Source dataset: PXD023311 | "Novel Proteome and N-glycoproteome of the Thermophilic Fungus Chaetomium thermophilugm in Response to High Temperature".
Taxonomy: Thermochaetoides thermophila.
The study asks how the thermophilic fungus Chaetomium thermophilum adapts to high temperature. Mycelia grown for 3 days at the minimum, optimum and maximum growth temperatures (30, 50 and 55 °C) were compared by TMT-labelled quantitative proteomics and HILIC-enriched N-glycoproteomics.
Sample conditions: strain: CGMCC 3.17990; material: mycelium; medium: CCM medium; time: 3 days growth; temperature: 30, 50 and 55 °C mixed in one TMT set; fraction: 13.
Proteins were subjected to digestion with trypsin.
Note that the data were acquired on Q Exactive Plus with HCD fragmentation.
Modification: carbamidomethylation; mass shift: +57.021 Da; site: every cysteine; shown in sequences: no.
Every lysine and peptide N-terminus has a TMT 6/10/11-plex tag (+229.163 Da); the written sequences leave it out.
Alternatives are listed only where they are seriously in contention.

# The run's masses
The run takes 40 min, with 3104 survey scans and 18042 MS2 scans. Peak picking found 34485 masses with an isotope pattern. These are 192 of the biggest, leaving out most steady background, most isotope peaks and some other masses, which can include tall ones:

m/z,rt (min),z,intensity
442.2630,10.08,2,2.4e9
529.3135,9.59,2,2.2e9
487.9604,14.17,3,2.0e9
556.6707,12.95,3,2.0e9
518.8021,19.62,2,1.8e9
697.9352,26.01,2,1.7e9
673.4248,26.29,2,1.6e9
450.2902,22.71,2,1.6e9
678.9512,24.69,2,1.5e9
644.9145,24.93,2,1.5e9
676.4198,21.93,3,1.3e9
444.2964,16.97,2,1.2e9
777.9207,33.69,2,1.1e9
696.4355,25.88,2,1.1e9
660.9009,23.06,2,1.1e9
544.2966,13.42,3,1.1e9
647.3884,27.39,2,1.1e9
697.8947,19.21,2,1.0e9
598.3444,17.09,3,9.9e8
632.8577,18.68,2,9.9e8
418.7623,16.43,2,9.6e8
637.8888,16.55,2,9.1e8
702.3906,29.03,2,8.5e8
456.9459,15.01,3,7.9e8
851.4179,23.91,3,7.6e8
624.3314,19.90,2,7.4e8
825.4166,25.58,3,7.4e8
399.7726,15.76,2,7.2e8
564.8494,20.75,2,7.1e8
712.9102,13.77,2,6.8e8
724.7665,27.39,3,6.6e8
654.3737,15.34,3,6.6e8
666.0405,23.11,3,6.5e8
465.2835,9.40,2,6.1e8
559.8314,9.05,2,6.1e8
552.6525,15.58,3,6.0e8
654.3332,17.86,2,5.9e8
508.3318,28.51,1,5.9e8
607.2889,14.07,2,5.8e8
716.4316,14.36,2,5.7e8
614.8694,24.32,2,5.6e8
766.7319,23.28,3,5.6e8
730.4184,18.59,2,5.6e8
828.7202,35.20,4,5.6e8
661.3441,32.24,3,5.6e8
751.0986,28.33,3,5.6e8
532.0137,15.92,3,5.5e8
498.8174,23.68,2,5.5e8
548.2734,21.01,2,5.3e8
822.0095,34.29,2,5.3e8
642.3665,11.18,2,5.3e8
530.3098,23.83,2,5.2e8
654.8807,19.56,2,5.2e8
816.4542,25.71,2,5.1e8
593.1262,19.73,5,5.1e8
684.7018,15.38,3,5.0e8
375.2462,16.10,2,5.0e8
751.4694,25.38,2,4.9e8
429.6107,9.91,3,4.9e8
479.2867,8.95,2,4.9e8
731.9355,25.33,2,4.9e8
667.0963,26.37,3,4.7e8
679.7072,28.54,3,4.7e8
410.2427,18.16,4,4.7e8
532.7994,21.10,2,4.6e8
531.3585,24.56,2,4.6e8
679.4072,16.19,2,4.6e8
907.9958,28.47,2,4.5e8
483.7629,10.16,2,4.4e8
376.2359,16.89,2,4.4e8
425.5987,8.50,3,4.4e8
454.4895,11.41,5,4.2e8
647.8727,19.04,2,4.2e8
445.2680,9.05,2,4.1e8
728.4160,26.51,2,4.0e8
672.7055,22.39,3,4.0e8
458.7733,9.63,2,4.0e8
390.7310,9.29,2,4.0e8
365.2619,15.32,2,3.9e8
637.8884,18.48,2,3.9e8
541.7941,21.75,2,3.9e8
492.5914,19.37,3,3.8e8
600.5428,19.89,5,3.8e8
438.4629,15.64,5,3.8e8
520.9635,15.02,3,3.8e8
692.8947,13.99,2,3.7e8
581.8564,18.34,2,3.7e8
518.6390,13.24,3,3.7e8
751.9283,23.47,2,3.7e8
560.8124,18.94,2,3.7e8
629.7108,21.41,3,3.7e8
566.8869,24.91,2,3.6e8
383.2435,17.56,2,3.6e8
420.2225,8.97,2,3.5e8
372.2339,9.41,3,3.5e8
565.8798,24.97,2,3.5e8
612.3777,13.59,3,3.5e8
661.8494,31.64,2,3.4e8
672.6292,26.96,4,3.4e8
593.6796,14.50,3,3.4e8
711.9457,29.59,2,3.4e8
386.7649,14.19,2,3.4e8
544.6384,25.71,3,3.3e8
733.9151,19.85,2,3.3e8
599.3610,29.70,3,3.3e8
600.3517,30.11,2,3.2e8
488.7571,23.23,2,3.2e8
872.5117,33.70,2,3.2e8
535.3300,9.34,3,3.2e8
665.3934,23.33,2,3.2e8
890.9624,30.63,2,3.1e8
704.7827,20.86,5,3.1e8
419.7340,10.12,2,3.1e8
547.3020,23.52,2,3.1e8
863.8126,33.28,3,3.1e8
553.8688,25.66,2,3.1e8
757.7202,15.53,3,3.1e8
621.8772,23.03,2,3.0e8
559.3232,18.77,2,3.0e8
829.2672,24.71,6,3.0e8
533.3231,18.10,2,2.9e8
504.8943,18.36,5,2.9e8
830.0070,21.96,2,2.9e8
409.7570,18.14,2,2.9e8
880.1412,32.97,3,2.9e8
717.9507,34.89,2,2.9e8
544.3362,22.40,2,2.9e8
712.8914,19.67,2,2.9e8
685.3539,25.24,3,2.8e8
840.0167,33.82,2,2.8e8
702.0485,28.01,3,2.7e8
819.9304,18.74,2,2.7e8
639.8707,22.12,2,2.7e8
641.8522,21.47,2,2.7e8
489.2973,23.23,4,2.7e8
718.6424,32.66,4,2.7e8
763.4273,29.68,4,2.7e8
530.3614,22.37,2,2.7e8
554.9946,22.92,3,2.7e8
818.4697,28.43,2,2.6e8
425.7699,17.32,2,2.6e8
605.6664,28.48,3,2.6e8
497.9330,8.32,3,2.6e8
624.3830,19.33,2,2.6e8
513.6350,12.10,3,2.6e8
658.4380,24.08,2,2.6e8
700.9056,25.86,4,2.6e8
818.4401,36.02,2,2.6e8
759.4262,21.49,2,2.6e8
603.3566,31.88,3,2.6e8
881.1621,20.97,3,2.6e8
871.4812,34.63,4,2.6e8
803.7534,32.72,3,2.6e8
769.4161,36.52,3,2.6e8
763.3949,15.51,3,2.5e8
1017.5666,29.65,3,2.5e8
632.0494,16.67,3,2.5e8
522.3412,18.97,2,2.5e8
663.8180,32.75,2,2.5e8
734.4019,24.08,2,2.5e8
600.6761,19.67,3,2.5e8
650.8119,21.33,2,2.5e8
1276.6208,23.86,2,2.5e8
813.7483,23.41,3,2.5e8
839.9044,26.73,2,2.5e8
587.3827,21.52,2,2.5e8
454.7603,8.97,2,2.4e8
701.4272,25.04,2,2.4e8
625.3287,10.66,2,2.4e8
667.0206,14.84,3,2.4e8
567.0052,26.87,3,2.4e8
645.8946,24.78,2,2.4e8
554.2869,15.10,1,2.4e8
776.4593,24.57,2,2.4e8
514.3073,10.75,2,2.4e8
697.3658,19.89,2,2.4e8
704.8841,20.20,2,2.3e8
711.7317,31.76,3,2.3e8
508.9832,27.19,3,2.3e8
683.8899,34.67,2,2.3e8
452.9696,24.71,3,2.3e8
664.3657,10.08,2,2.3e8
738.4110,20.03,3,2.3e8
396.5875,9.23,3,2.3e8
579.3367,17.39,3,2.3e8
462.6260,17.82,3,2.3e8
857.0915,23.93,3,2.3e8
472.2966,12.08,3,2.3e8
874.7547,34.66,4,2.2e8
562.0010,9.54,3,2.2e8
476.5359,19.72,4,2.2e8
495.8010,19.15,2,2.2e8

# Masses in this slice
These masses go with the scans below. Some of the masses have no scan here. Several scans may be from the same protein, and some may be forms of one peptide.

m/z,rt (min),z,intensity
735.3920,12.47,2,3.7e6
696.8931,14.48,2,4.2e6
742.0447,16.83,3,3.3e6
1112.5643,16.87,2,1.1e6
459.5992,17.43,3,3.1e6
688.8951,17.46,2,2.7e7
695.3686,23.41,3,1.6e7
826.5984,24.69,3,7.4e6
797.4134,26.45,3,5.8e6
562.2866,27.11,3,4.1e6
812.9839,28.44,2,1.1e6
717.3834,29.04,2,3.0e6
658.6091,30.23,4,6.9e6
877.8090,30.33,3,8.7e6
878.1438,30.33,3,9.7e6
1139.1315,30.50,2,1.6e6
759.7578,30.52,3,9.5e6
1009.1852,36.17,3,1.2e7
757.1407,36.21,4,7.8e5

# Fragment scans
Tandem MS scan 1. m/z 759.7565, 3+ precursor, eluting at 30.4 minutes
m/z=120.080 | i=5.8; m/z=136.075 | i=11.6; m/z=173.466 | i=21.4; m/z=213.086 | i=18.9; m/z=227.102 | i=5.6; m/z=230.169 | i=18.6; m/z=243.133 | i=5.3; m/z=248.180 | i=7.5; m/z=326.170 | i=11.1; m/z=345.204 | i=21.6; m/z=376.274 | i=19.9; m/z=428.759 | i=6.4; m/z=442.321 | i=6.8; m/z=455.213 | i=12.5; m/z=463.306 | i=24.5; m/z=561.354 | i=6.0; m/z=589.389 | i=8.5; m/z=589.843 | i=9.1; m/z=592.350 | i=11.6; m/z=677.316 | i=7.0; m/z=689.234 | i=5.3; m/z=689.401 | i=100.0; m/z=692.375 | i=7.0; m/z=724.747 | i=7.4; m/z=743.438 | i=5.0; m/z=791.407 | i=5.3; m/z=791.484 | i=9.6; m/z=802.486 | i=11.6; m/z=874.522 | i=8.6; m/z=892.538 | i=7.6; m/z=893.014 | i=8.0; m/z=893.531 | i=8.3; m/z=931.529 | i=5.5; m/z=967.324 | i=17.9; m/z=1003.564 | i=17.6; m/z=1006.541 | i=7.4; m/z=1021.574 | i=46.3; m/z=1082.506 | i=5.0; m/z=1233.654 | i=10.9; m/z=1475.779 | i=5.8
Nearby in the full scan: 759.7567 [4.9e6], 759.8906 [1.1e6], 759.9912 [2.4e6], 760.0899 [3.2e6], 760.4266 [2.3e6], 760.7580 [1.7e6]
Best candidate: VIFTTTEPDLELPESK [very strong]
Identified fragments: 120.080 (F immonium) | 213.086 (internal PD) | 227.102 (internal EP) | 230.169 (intact tag) | 243.133 (internal LE) | 326.170 (internal PDL) | 345.204 (y_4++) | 376.274 (y_1) | 442.321 (b_2) | 455.213 (internal EPDL) | 463.306 (y_2) | 589.389 (b_3) | 592.350 (y_3) | 689.401 (y_4) | 791.484 (b_5) | 802.486 (y_5) | 874.522 (b_6-H2O) | 892.538 (b_6) | 931.529 (y_6) | 1003.564 (b_7-H2O) | 1021.574 (b_7) | 1233.654 (b_9) | 1475.779 (b_11)

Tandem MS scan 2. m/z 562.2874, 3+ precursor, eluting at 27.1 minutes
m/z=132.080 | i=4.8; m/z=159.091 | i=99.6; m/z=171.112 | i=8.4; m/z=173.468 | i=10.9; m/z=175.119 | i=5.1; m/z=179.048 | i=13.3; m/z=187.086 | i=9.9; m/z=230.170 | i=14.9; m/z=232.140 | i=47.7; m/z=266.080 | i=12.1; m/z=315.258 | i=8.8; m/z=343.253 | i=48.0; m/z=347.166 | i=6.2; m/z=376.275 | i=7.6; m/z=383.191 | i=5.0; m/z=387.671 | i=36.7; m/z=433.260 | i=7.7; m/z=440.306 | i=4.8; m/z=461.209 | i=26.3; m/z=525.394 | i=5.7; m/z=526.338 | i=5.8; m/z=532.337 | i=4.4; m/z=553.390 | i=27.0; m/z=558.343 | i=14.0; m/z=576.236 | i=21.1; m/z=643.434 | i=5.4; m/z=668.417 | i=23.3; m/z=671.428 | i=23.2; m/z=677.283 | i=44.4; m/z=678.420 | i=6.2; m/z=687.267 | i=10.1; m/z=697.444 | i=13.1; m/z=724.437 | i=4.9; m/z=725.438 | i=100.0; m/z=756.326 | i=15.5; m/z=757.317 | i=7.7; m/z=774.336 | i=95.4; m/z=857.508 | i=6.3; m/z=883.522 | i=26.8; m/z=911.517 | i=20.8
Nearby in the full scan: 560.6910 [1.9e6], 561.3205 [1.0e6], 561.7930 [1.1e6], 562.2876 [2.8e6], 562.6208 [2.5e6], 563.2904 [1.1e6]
Best candidate: not identified

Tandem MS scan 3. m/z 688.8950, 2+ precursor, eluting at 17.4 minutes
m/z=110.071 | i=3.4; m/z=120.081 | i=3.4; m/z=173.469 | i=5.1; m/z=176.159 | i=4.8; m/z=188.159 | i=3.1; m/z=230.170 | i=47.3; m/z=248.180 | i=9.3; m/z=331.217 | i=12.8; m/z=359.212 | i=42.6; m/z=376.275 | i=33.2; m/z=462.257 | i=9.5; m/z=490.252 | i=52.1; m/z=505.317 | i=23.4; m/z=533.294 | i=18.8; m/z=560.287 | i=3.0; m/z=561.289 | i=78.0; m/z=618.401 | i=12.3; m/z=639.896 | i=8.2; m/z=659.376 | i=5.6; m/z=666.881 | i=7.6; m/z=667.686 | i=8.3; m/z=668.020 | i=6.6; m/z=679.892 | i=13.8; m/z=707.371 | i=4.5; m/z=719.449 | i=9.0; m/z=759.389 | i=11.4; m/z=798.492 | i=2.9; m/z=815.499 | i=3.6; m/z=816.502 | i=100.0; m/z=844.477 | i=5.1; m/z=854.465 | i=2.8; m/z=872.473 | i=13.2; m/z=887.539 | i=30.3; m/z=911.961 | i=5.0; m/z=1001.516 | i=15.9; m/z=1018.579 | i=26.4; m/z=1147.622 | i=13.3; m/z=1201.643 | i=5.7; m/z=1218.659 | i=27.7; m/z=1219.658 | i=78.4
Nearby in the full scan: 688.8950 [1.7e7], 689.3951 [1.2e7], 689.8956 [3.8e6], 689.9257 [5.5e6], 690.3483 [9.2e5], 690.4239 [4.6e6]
Best candidate: EMAPTIEK [very strong]
Identified fragments: 230.170 (intact tag) | 331.217 (a_1) | 359.212 (b_1) | 376.275 (y_1) | 462.257 (a_2) | 490.252 (b_2) | 505.317 (y_2) | 533.294 (a_3) | 561.289 (b_3) | 618.401 (y_3) | 679.892 (precursor-H2O++) | 719.449 (y_4) | 759.389 (b_5) | 798.492 (y_5-H2O) | 816.502 (y_5) | 844.477 (a_6) | 854.465 (b_6-H2O) | 872.473 (b_6) | 887.539 (y_6) | 1001.516 (b_7) | 1018.579 (y_7)

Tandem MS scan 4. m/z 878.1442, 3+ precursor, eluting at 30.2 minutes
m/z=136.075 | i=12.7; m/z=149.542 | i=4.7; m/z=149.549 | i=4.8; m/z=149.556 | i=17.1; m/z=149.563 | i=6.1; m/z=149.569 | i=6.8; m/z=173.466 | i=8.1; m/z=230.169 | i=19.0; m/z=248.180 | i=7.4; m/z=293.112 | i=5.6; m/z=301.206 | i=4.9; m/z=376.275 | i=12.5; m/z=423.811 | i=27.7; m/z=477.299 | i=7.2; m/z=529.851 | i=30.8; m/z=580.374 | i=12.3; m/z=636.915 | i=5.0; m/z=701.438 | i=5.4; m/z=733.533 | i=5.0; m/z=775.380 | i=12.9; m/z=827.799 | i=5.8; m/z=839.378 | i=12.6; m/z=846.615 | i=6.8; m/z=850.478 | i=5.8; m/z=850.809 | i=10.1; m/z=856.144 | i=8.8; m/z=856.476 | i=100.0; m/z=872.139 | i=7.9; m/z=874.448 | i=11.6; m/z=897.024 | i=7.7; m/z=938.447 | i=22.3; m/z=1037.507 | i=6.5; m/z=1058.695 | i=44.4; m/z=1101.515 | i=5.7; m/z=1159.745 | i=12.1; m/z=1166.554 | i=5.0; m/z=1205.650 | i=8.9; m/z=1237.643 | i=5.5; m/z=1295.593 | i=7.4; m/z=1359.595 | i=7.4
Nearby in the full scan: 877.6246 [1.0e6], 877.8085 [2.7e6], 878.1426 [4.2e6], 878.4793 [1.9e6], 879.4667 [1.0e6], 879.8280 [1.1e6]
Best candidate: AM[+15.9949]FEDVYEELTPDLKK selected as M+1 [very strong]
Identified fragments: 136.075 (Y immonium) | 230.169 (intact tag) | 293.112 (internal YE) | 301.206 (b_1) | 376.275 (y_1) | 423.811 (y_3++) | 529.851 (y_5++) | 580.374 (y_6++) | 636.915 (y_7++) | 701.438 (y_8++) | 733.533 (y_2) | 775.380 (b_5-CH4SO) | 839.378 (b_5) | 846.615 (y_3) | 856.476 (precursor-CH4SO+++) | 872.139 (precursor-NH3+++) | 874.448 (b_6-CH4SO) | 897.024 (y_11++) | 938.447 (b_6) | 1037.507 (b_7-CH4SO) | 1058.695 (y_5) | 1101.515 (b_7) | 1159.745 (y_6) | 1166.554 (b_8-CH4SO) | 1295.593 (b_9-CH4SO) | 1359.595 (b_9)

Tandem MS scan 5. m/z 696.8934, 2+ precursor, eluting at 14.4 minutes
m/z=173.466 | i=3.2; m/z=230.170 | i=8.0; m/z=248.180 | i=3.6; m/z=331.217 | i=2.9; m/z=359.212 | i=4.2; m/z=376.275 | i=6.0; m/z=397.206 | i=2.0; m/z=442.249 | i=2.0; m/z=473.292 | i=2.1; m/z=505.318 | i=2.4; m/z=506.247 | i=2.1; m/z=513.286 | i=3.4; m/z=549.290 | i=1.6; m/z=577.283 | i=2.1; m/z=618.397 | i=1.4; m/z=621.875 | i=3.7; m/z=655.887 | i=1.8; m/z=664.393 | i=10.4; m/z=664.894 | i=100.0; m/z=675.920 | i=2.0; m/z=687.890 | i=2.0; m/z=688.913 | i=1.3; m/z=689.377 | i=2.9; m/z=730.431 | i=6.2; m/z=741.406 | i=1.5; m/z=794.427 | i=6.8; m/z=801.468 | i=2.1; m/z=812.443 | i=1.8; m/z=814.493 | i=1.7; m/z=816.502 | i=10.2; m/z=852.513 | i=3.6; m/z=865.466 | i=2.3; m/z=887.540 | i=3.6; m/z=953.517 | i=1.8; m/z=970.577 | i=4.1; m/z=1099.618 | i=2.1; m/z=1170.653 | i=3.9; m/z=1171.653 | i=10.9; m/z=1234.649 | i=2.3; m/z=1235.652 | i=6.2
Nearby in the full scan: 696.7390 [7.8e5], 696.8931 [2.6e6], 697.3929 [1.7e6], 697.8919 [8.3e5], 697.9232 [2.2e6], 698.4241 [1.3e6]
Relative to scan 3, this peptide measures about 16.00 Da heavier. The peaks in common include that scan's b_1, y_1, y_2, y_3, y_5 and y_6. Moved by the same mass: that scan's b_2 to 506.247, b_3 to 577.283.
Best candidate: EM[+15.9949]APTIEK [very strong]
Identified fragments: 230.170 (intact tag) | 331.217 (a_1) | 359.212 (b_1) | 376.275 (y_1) | 442.249 (b_2-CH4SO) | 505.318 (y_2) | 506.247 (b_2) | 513.286 (b_3-CH4SO) | 549.290 (a_3) | 577.283 (b_3) | 618.397 (y_3) | 664.894 (precursor-CH4SO++) | 687.890 (precursor-H2O++) | 816.502 (y_5) | 887.540 (y_6) | 953.517 (b_7-CH4SO) | 970.577 (y_7-CH4SO)

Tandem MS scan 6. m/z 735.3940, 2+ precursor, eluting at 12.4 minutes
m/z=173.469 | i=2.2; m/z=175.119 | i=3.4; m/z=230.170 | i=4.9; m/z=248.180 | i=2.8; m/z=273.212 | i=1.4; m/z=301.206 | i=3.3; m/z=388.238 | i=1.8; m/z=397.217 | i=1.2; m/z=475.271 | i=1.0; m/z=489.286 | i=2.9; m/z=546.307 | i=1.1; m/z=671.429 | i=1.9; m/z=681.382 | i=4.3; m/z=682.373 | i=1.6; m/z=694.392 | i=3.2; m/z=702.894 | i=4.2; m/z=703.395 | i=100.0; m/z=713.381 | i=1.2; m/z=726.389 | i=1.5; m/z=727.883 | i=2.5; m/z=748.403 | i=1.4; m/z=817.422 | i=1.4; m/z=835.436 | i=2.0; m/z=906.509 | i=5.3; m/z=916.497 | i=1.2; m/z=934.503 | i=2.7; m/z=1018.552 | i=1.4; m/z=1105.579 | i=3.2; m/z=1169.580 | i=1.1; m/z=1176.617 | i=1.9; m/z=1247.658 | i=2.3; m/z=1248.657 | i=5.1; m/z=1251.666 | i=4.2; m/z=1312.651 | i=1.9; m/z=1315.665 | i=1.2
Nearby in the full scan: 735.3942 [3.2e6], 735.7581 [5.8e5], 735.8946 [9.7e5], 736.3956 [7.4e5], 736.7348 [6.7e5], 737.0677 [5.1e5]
Best candidate: ASSATTSVM[+15.9949]TLR [strong]
Identified fragments: 175.119 (y_1) | 230.170 (intact tag) | 273.212 (a_1) | 301.206 (b_1) | 388.238 (b_2) | 475.271 (b_3) | 546.307 (b_4) | 703.395 (precursor-CH4SO++) | 726.389 (precursor-H2O++) | 748.403 (b_6) | 817.422 (b_7-H2O) | 835.436 (b_7) | 906.509 (a_8) | 916.497 (b_8-H2O) | 934.503 (b_8) | 1018.552 (y_10-CH4SO) | 1105.579 (y_11-CH4SO) | 1169.580 (y_11)

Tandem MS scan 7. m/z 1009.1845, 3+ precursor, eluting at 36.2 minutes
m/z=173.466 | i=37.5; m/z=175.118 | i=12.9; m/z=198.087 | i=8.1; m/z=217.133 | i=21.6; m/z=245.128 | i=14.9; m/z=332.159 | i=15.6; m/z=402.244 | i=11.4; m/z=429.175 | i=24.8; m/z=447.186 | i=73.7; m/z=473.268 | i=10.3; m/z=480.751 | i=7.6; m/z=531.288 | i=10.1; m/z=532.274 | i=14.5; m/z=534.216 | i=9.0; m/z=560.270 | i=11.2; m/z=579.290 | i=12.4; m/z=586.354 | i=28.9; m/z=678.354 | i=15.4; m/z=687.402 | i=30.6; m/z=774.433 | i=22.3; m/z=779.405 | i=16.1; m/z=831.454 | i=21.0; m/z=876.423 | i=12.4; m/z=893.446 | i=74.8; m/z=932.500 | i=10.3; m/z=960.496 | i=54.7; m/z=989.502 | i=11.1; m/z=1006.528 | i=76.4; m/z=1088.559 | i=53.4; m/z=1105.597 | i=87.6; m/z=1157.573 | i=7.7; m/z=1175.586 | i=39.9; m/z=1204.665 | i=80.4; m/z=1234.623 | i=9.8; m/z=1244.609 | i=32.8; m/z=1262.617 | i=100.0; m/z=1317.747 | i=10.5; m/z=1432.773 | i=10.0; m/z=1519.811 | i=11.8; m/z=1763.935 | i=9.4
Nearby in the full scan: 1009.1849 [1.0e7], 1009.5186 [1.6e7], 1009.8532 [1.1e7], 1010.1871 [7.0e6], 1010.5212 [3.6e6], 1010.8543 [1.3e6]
Best candidate: GWLTSGEQSSPFSDIVVLNTFENLR [very strong]
Identified fragments: 175.118 (y_1) | 217.133 (internal PF-CO) | 245.128 (internal PF) | 332.159 (internal SPF) | 402.244 (y_3) | 447.186 (internal PFSD) | 473.268 (b_2) | 531.288 (y_4) | 560.270 (internal PFSDI) | 586.354 (b_3) | 678.354 (y_5) | 687.402 (b_4) | 774.433 (b_5) | 779.405 (y_6) | 831.454 (b_6) | 876.423 (y_7-NH3) | 893.446 (y_7) | 932.500 (a_7) | 960.496 (b_7) | 989.502 (y_8-NH3) | 1006.528 (y_8) | 1088.559 (b_8) | 1105.597 (y_9) | 1157.573 (b_9-H2O) | 1175.586 (b_9) | 1204.665 (y_10) | 1234.623 (a_10) | 1244.609 (b_10-H2O) | 1262.617 (b_10) | 1317.747 (y_11) | 1432.773 (y_12) | 1519.811 (y_13) | 1763.935 (y_15)

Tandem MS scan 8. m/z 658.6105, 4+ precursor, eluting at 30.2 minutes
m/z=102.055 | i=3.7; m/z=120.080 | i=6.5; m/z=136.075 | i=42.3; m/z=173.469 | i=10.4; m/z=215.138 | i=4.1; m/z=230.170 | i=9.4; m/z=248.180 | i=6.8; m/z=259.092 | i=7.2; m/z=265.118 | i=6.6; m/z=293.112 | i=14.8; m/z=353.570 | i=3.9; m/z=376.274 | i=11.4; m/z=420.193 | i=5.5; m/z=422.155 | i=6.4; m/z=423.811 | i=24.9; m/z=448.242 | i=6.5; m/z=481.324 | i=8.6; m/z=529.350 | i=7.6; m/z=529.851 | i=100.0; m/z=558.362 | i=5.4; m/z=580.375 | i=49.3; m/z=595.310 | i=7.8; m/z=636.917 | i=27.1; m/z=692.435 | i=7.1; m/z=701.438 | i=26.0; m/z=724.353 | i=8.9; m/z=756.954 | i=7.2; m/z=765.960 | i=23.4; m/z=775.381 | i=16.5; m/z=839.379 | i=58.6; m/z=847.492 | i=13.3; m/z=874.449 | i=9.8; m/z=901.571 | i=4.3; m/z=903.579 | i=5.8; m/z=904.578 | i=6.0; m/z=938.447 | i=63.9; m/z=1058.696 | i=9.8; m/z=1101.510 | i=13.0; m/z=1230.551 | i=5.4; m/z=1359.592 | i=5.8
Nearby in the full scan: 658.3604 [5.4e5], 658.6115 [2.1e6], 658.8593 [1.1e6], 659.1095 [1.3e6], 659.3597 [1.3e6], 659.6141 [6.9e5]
Best candidate: AM[+15.9949]FEDVYEELTPDLKK [very strong]
Identified fragments: 102.055 (E immonium) | 120.080 (F immonium) | 136.075 (Y immonium) | 215.138 (internal LT) | 230.170 (intact tag) | 259.092 (internal EE) | 265.118 (internal YE-CO) | 293.112 (internal YE) | 353.570 (y_5+++) | 376.274 (y_1) | 422.155 (internal YEE) | 423.811 (y_3++) | 448.242 (b_2) | 481.324 (y_4++) | 529.851 (y_5++) | 580.375 (y_6++) | 595.310 (b_3) | 636.917 (y_7++) | 692.435 (y_8-H2O++) | 701.438 (y_8++) | 724.353 (b_4) | 756.954 (y_9-H2O++) | 765.960 (y_9++) | 775.381 (b_5-CH4SO) | 839.379 (b_5) | 847.492 (y_10++) | 874.449 (b_6-CH4SO) | 938.447 (b_6) | 1058.696 (y_5) | 1101.510 (b_7) | 1230.551 (b_8) | 1359.592 (b_9)

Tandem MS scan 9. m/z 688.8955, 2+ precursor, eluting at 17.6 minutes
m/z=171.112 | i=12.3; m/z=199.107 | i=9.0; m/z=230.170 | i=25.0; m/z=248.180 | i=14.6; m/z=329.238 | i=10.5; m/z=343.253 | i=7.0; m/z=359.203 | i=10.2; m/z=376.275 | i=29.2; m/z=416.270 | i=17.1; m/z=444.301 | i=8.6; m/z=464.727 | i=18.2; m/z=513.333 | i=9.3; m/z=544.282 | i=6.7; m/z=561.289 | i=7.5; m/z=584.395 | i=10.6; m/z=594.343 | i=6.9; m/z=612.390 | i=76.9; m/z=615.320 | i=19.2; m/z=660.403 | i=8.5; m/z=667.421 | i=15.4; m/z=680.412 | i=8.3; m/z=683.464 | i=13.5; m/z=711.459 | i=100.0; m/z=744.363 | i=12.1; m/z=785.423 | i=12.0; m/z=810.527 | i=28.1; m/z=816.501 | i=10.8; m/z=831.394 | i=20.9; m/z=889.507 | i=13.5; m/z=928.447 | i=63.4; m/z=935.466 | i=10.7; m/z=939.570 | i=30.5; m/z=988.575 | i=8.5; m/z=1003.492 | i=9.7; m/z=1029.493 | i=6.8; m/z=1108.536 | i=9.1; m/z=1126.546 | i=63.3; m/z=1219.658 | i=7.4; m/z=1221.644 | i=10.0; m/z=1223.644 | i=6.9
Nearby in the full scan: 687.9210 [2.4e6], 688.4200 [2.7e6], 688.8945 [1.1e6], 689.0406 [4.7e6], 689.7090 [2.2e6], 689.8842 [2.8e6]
The same precursor as scan 3 and at about the same time. The peaks in common include scan 3's b_3, y_1 and y_5.
Best candidate: EMAPTIEK [strong]
Identified fragments: 230.170 (intact tag) | 376.275 (y_1) | 561.289 (b_3) | 816.501 (y_5)
Probable second peptide in the scan: VSPVVVEPTPSEANAPSR, charge 3, m/z 689.04; its peaks: 359.203 (y_3) | 416.270 (b_2) | 544.282 (y_5) | 612.390 (b_4) | 615.320 (y_6) | 711.459 (b_5) | 744.363 (y_7) | 810.527 (b_6) | 831.394 (y_8) | 928.447 (y_9) | 939.570 (b_7) | 1029.493 (y_10) | 1126.546 (y_11)

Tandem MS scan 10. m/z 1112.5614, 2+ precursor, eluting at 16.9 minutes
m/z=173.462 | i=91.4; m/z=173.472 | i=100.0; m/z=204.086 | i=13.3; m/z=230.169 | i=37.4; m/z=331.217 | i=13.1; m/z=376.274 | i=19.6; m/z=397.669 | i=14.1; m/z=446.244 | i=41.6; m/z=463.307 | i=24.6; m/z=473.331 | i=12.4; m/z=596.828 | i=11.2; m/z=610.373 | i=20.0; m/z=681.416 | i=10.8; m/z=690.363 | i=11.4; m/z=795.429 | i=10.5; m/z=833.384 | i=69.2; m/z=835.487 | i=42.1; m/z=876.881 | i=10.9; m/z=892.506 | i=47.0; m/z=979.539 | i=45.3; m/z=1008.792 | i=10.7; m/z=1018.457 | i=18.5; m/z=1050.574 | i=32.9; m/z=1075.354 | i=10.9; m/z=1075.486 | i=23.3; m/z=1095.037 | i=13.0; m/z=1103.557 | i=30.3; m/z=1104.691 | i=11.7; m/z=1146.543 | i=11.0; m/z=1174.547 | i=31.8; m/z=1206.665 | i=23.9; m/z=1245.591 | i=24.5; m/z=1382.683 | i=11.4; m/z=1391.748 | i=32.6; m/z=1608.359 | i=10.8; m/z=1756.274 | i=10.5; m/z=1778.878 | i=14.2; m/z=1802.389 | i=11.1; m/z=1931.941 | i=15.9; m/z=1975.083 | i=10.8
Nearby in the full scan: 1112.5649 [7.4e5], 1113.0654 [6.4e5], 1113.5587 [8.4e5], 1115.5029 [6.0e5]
Best candidate: TN[+0.9840]GNTDGQGVASGPGAFSK [very strong]
Identified fragments: 230.169 (intact tag) | 331.217 (b_1) | 376.274 (y_1) | 446.244 (b_2) | 463.307 (y_2) | 610.373 (y_3) | 681.416 (y_4) | 833.384 (b_6) | 835.487 (y_6) | 892.506 (y_7) | 979.539 (y_8) | 1018.457 (b_8) | 1050.574 (y_9) | 1075.486 (b_9) | 1103.557 (precursor-H2O++) | 1174.547 (b_10) | 1206.665 (y_11) | 1245.591 (b_11) | 1391.748 (y_13) | 1778.878 (y_17)

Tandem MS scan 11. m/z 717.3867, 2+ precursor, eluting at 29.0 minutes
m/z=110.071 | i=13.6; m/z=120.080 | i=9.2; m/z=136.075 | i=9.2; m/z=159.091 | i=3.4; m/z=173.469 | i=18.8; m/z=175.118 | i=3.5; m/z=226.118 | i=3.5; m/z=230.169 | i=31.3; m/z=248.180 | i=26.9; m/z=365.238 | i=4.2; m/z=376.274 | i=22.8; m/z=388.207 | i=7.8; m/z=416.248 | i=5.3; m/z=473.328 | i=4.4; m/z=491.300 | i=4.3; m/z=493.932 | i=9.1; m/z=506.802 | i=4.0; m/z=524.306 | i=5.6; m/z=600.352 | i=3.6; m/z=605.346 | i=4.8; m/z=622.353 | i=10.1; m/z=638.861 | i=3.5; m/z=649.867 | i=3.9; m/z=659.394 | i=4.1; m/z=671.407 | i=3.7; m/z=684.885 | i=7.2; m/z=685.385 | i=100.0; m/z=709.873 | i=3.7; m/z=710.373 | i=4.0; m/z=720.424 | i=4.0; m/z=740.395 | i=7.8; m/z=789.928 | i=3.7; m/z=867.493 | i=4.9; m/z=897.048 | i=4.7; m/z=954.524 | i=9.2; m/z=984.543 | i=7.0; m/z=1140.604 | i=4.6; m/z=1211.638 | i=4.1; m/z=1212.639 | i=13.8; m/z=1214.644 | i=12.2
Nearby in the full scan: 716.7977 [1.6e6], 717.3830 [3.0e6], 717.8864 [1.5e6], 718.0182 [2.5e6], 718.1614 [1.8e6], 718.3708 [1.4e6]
Best candidate: WSFM[+15.9949]NFK [strong]
Identified fragments: 120.080 (F immonium) | 159.091 (W immonium) | 230.169 (intact tag) | 376.274 (y_1) | 416.248 (b_1) | 622.353 (a_3) | 685.385 (precursor-CH4SO++) | 720.424 (y_4-CH4SO) | 867.493 (y_5-CH4SO) | 954.524 (y_6-CH4SO)

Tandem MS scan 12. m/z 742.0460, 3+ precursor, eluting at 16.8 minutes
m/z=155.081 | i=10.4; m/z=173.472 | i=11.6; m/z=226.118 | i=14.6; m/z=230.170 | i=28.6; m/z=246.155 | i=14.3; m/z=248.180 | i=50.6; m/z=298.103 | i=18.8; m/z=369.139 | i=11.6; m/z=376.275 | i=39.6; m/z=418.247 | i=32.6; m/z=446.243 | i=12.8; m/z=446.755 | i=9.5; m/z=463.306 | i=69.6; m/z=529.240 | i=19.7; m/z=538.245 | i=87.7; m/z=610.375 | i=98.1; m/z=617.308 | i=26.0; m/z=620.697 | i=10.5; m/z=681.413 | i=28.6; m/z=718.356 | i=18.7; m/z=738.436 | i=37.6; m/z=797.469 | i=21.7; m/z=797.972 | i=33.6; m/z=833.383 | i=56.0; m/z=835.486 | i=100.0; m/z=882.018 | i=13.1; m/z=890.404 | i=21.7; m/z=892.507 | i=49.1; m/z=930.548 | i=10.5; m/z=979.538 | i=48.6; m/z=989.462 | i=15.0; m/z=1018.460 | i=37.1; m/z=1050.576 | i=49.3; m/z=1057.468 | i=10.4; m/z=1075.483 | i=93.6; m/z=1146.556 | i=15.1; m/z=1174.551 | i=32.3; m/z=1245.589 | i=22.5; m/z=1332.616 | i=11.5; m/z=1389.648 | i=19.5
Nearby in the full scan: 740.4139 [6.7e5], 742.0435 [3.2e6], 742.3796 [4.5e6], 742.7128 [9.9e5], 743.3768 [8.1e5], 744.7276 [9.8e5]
Same neutral mass as scan 10, in a different charge state and at about the same time. Shared peaks include scan 10's y_1, y_2, y_3, y_4, y_6, y_7, y_8 and y_9.
Best candidate: TN[+0.9840]GNTDGQGVASGPGAFSK [strong]
Identified fragments: 155.081 (internal GP) | 226.118 (internal PGA) | 230.170 (intact tag) | 376.275 (y_1) | 418.247 (y_6++) | 446.243 (b_2) | 446.755 (y_7++) | 463.306 (y_2) | 610.375 (y_3) | 617.308 (b_4) | 681.413 (y_4) | 718.356 (b_5) | 738.436 (y_5) | 833.383 (b_6) | 835.486 (y_6) | 890.404 (b_7) | 892.507 (y_7) | 979.538 (y_8) | 1018.460 (b_8) | 1050.576 (y_9) | 1057.468 (b_9-H2O) | 1075.483 (b_9) | 1146.556 (a_10) | 1174.551 (b_10) | 1245.589 (b_11) | 1332.616 (b_12) | 1389.648 (b_13)

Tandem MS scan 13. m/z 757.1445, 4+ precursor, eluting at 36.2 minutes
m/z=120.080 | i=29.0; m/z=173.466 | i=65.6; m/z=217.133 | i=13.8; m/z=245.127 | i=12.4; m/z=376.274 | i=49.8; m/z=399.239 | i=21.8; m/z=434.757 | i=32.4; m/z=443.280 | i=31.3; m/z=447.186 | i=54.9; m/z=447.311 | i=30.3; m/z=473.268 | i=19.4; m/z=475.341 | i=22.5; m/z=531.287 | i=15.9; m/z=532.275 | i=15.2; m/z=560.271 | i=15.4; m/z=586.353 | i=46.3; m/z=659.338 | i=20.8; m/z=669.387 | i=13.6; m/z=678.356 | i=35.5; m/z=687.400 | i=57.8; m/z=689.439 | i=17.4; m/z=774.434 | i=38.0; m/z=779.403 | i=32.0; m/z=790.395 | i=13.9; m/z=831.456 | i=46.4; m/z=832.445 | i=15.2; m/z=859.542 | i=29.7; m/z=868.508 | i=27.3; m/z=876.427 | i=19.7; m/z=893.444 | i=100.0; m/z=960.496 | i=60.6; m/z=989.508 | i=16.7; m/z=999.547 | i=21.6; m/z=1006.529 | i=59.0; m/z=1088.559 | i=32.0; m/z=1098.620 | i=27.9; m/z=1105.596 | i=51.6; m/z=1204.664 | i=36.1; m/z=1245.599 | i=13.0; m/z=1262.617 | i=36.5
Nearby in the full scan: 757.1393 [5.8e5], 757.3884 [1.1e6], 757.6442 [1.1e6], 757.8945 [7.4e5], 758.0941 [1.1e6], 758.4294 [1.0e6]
The same neutral mass as scan 7, in a different charge state and at about the same time. Recurring here: that scan's b_10, y_4, y_5, y_6, y_7, y_8, y_9 and y_10.
Best candidate: GWLTSGEQSSPFSDIVVLNTFENLR [very strong]
Identified fragments: 120.080 (F immonium) | 217.133 (internal PF-CO) | 245.127 (internal PF) | 447.186 (internal PFSD) | 473.268 (b_2) | 531.287 (y_4) | 560.271 (internal PFSDI) | 586.353 (b_3) | 659.338 (internal PFSDIV) | 669.387 (b_4-H2O) | 678.356 (y_5) | 687.400 (b_4) | 774.434 (b_5) | 779.403 (y_6) | 831.456 (b_6) | 876.427 (y_7-NH3) | 893.444 (y_7) | 960.496 (b_7) | 989.508 (y_8-NH3) | 1006.529 (y_8) | 1088.559 (b_8) | 1105.596 (y_9) | 1204.664 (y_10) | 1245.599 (b_10-NH3) | 1262.617 (b_10)

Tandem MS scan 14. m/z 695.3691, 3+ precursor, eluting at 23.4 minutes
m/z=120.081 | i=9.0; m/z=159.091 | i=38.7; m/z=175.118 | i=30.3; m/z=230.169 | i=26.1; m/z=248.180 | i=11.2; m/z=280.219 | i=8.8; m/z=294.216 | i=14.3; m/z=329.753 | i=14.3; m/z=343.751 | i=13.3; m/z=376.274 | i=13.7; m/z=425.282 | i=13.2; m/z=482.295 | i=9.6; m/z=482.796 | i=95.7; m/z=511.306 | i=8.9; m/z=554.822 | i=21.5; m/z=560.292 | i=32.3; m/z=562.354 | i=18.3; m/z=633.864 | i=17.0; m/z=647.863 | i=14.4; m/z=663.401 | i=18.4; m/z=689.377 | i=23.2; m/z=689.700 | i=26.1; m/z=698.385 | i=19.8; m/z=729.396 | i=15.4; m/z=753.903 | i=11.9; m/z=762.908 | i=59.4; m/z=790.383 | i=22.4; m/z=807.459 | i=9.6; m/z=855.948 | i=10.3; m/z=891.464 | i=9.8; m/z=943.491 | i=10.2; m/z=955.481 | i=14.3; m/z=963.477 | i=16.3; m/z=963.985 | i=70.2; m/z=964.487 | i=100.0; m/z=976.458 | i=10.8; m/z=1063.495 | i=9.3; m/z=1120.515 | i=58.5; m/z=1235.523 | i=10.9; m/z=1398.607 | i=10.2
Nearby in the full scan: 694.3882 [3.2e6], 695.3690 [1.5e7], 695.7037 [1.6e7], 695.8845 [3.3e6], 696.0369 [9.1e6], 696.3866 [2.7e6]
Best candidate: KVYDGSWTEWAQR [very strong]
Identified fragments: 159.091 (W immonium) | 175.118 (y_1) | 230.169 (intact tag) | 294.216 (b_1++) | 343.751 (b_2++) | 425.282 (b_3++) | 482.796 (b_4++) | 511.306 (b_5++) | 554.822 (b_6++) | 560.292 (y_4) | 647.863 (b_7++) | 689.700 (precursor-NH3+++) | 698.385 (b_8++) | 753.903 (b_9-H2O++) | 762.908 (b_9++) | 790.383 (y_6) | 855.948 (b_10++) | 891.464 (b_11++) | 976.458 (y_7) | 1063.495 (y_8) | 1120.515 (y_9) | 1398.607 (y_11)

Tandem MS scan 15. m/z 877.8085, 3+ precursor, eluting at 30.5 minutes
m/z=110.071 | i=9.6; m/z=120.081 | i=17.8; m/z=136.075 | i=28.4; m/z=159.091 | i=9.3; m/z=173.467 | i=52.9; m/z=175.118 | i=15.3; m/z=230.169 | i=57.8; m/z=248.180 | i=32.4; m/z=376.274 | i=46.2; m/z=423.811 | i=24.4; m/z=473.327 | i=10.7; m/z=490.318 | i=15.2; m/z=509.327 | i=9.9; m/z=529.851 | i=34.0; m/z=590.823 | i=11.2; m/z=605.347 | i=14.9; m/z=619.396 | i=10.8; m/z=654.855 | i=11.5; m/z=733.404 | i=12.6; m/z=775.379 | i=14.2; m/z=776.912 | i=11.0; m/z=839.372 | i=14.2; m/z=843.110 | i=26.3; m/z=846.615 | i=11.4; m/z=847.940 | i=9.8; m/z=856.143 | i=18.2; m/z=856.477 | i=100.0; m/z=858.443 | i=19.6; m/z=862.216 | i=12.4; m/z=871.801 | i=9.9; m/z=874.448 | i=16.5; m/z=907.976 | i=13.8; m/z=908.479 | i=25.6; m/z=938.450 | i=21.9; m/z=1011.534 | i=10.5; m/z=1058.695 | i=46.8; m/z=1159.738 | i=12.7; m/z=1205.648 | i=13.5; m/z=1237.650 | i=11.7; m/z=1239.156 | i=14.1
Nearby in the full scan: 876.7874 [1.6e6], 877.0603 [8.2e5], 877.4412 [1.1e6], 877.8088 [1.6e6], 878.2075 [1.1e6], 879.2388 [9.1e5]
The same neutral mass as scan 8, at another charge and at about the same time. Shared peaks include scan 8's b_5, b_6, y_1, y_3++, y_5 and y_5++.
Best candidate: AM[+15.9949]FEDVYEELTPDLKK [strong]
Identified fragments: 120.081 (F immonium) | 136.075 (Y immonium) | 230.169 (intact tag) | 376.274 (y_1) | 423.811 (y_3++) | 529.851 (y_5++) | 775.379 (b_5-CH4SO) | 839.372 (b_5) | 846.615 (y_3) | 856.477 (precursor-CH4SO+++) | 871.801 (precursor-H2O+++) | 874.448 (b_6-CH4SO) | 938.450 (b_6) | 1058.695 (y_5) | 1159.738 (y_6)

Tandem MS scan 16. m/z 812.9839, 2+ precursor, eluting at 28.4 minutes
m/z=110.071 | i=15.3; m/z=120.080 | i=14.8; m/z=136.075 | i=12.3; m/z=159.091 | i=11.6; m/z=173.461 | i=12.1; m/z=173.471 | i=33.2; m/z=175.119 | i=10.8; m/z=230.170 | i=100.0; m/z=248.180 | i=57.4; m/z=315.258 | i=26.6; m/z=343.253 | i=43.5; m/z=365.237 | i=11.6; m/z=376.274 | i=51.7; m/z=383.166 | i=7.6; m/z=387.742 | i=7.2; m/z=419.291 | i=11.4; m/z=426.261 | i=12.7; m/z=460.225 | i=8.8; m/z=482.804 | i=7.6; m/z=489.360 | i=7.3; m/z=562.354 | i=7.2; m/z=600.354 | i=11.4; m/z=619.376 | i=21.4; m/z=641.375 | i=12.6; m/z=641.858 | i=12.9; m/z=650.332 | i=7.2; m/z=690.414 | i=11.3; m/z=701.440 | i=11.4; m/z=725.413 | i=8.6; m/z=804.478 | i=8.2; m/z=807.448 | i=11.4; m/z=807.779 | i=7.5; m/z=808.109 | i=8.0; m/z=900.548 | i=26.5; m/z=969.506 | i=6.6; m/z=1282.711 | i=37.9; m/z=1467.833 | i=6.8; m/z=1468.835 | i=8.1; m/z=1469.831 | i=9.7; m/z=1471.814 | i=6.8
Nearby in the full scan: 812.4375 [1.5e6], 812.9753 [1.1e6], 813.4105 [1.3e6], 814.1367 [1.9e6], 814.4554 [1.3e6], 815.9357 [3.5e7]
Best candidate: LPGNNPLAGWK [very strong]
Identified fragments: 159.091 (W immonium) | 230.170 (intact tag) | 315.258 (a_1) | 343.253 (b_1) | 376.274 (y_1) | 383.166 (internal PGNN) | 562.354 (y_2) | 619.376 (y_3) | 641.858 (y_10++) | 690.414 (y_4) | 725.413 (b_5) | 900.548 (y_6) | 1282.711 (y_10)

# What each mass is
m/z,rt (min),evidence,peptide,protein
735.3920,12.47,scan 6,ASSATTSVM[+15.9949]TLR,YTM1
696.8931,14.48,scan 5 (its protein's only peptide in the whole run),EM[+15.9949]APTIEK,3-methyl-2-oxobutanoate hydroxymethyltransferase (G0SA12) (rests on one peptide)
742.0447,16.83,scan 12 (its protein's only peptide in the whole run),TN[+0.9840]GNTDGQGVASGPGAFSK,ubiquitinyl hydrolase 1 (G0SEF8) (rests on one peptide)
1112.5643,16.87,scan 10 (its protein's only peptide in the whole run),TN[+0.9840]GNTDGQGVASGPGAFSK,ubiquitinyl hydrolase 1 (G0SEF8) (rests on one peptide)
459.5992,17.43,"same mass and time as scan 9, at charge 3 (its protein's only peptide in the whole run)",EMAPTIEK,3-methyl-2-oxobutanoate hydroxymethyltransferase (G0SA12) (rests on one peptide)
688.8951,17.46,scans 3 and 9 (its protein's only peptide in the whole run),EMAPTIEK,3-methyl-2-oxobutanoate hydroxymethyltransferase (G0SA12) (rests on one peptide)
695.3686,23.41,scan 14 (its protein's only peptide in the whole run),KVYDGSWTEWAQR,Thiosulfate sulfurtransferase-like protein (G0SAW7) (rests on one peptide)
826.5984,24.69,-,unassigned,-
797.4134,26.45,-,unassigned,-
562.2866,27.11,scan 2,unassigned,-
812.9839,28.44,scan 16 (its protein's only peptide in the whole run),LPGNNPLAGWK,DUF1996 domain-containing protein (G0S751) (rests on one peptide)
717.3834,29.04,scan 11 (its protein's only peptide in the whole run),WSFM[+15.9949]NFK,"NADH dehydrogenase [ubiquinone] flavoprotein 1, mitochondrial (G0SA46) (rests on one peptide)"
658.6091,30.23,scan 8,AM[+15.9949]FEDVYEELTPDLKK,2-oxoisovalerate dehydrogenase subunit alpha (G0S8V2)
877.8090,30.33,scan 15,AM[+15.9949]FEDVYEELTPDLKK,2-oxoisovalerate dehydrogenase subunit alpha (G0S8V2)
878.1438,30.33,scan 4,AM[+15.9949]FEDVYEELTPDLKK selected as M+1,2-oxoisovalerate dehydrogenase subunit alpha (G0S8V2)
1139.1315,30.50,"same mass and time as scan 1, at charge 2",VIFTTTEPDLELPESK,YTM1
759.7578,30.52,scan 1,VIFTTTEPDLELPESK,YTM1
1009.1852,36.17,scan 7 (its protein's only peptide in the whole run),GWLTSGEQSSPFSDIVVLNTFENLR,Ca3427-like PBP 2 domain-containing protein (G0SD13) (rests on one peptide)
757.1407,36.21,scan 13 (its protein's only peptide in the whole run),GWLTSGEQSSPFSDIVVLNTFENLR,Ca3427-like PBP 2 domain-containing protein (G0SD13) (rests on one peptide)

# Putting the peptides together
- Scans 1 and 6: 2 peptides of Ribosome biogenesis protein YTM1 (YTM1, G0SFB5, Chaetomium thermophilum). These scans cover residues 17-32 and 374-385 of its 495 residues.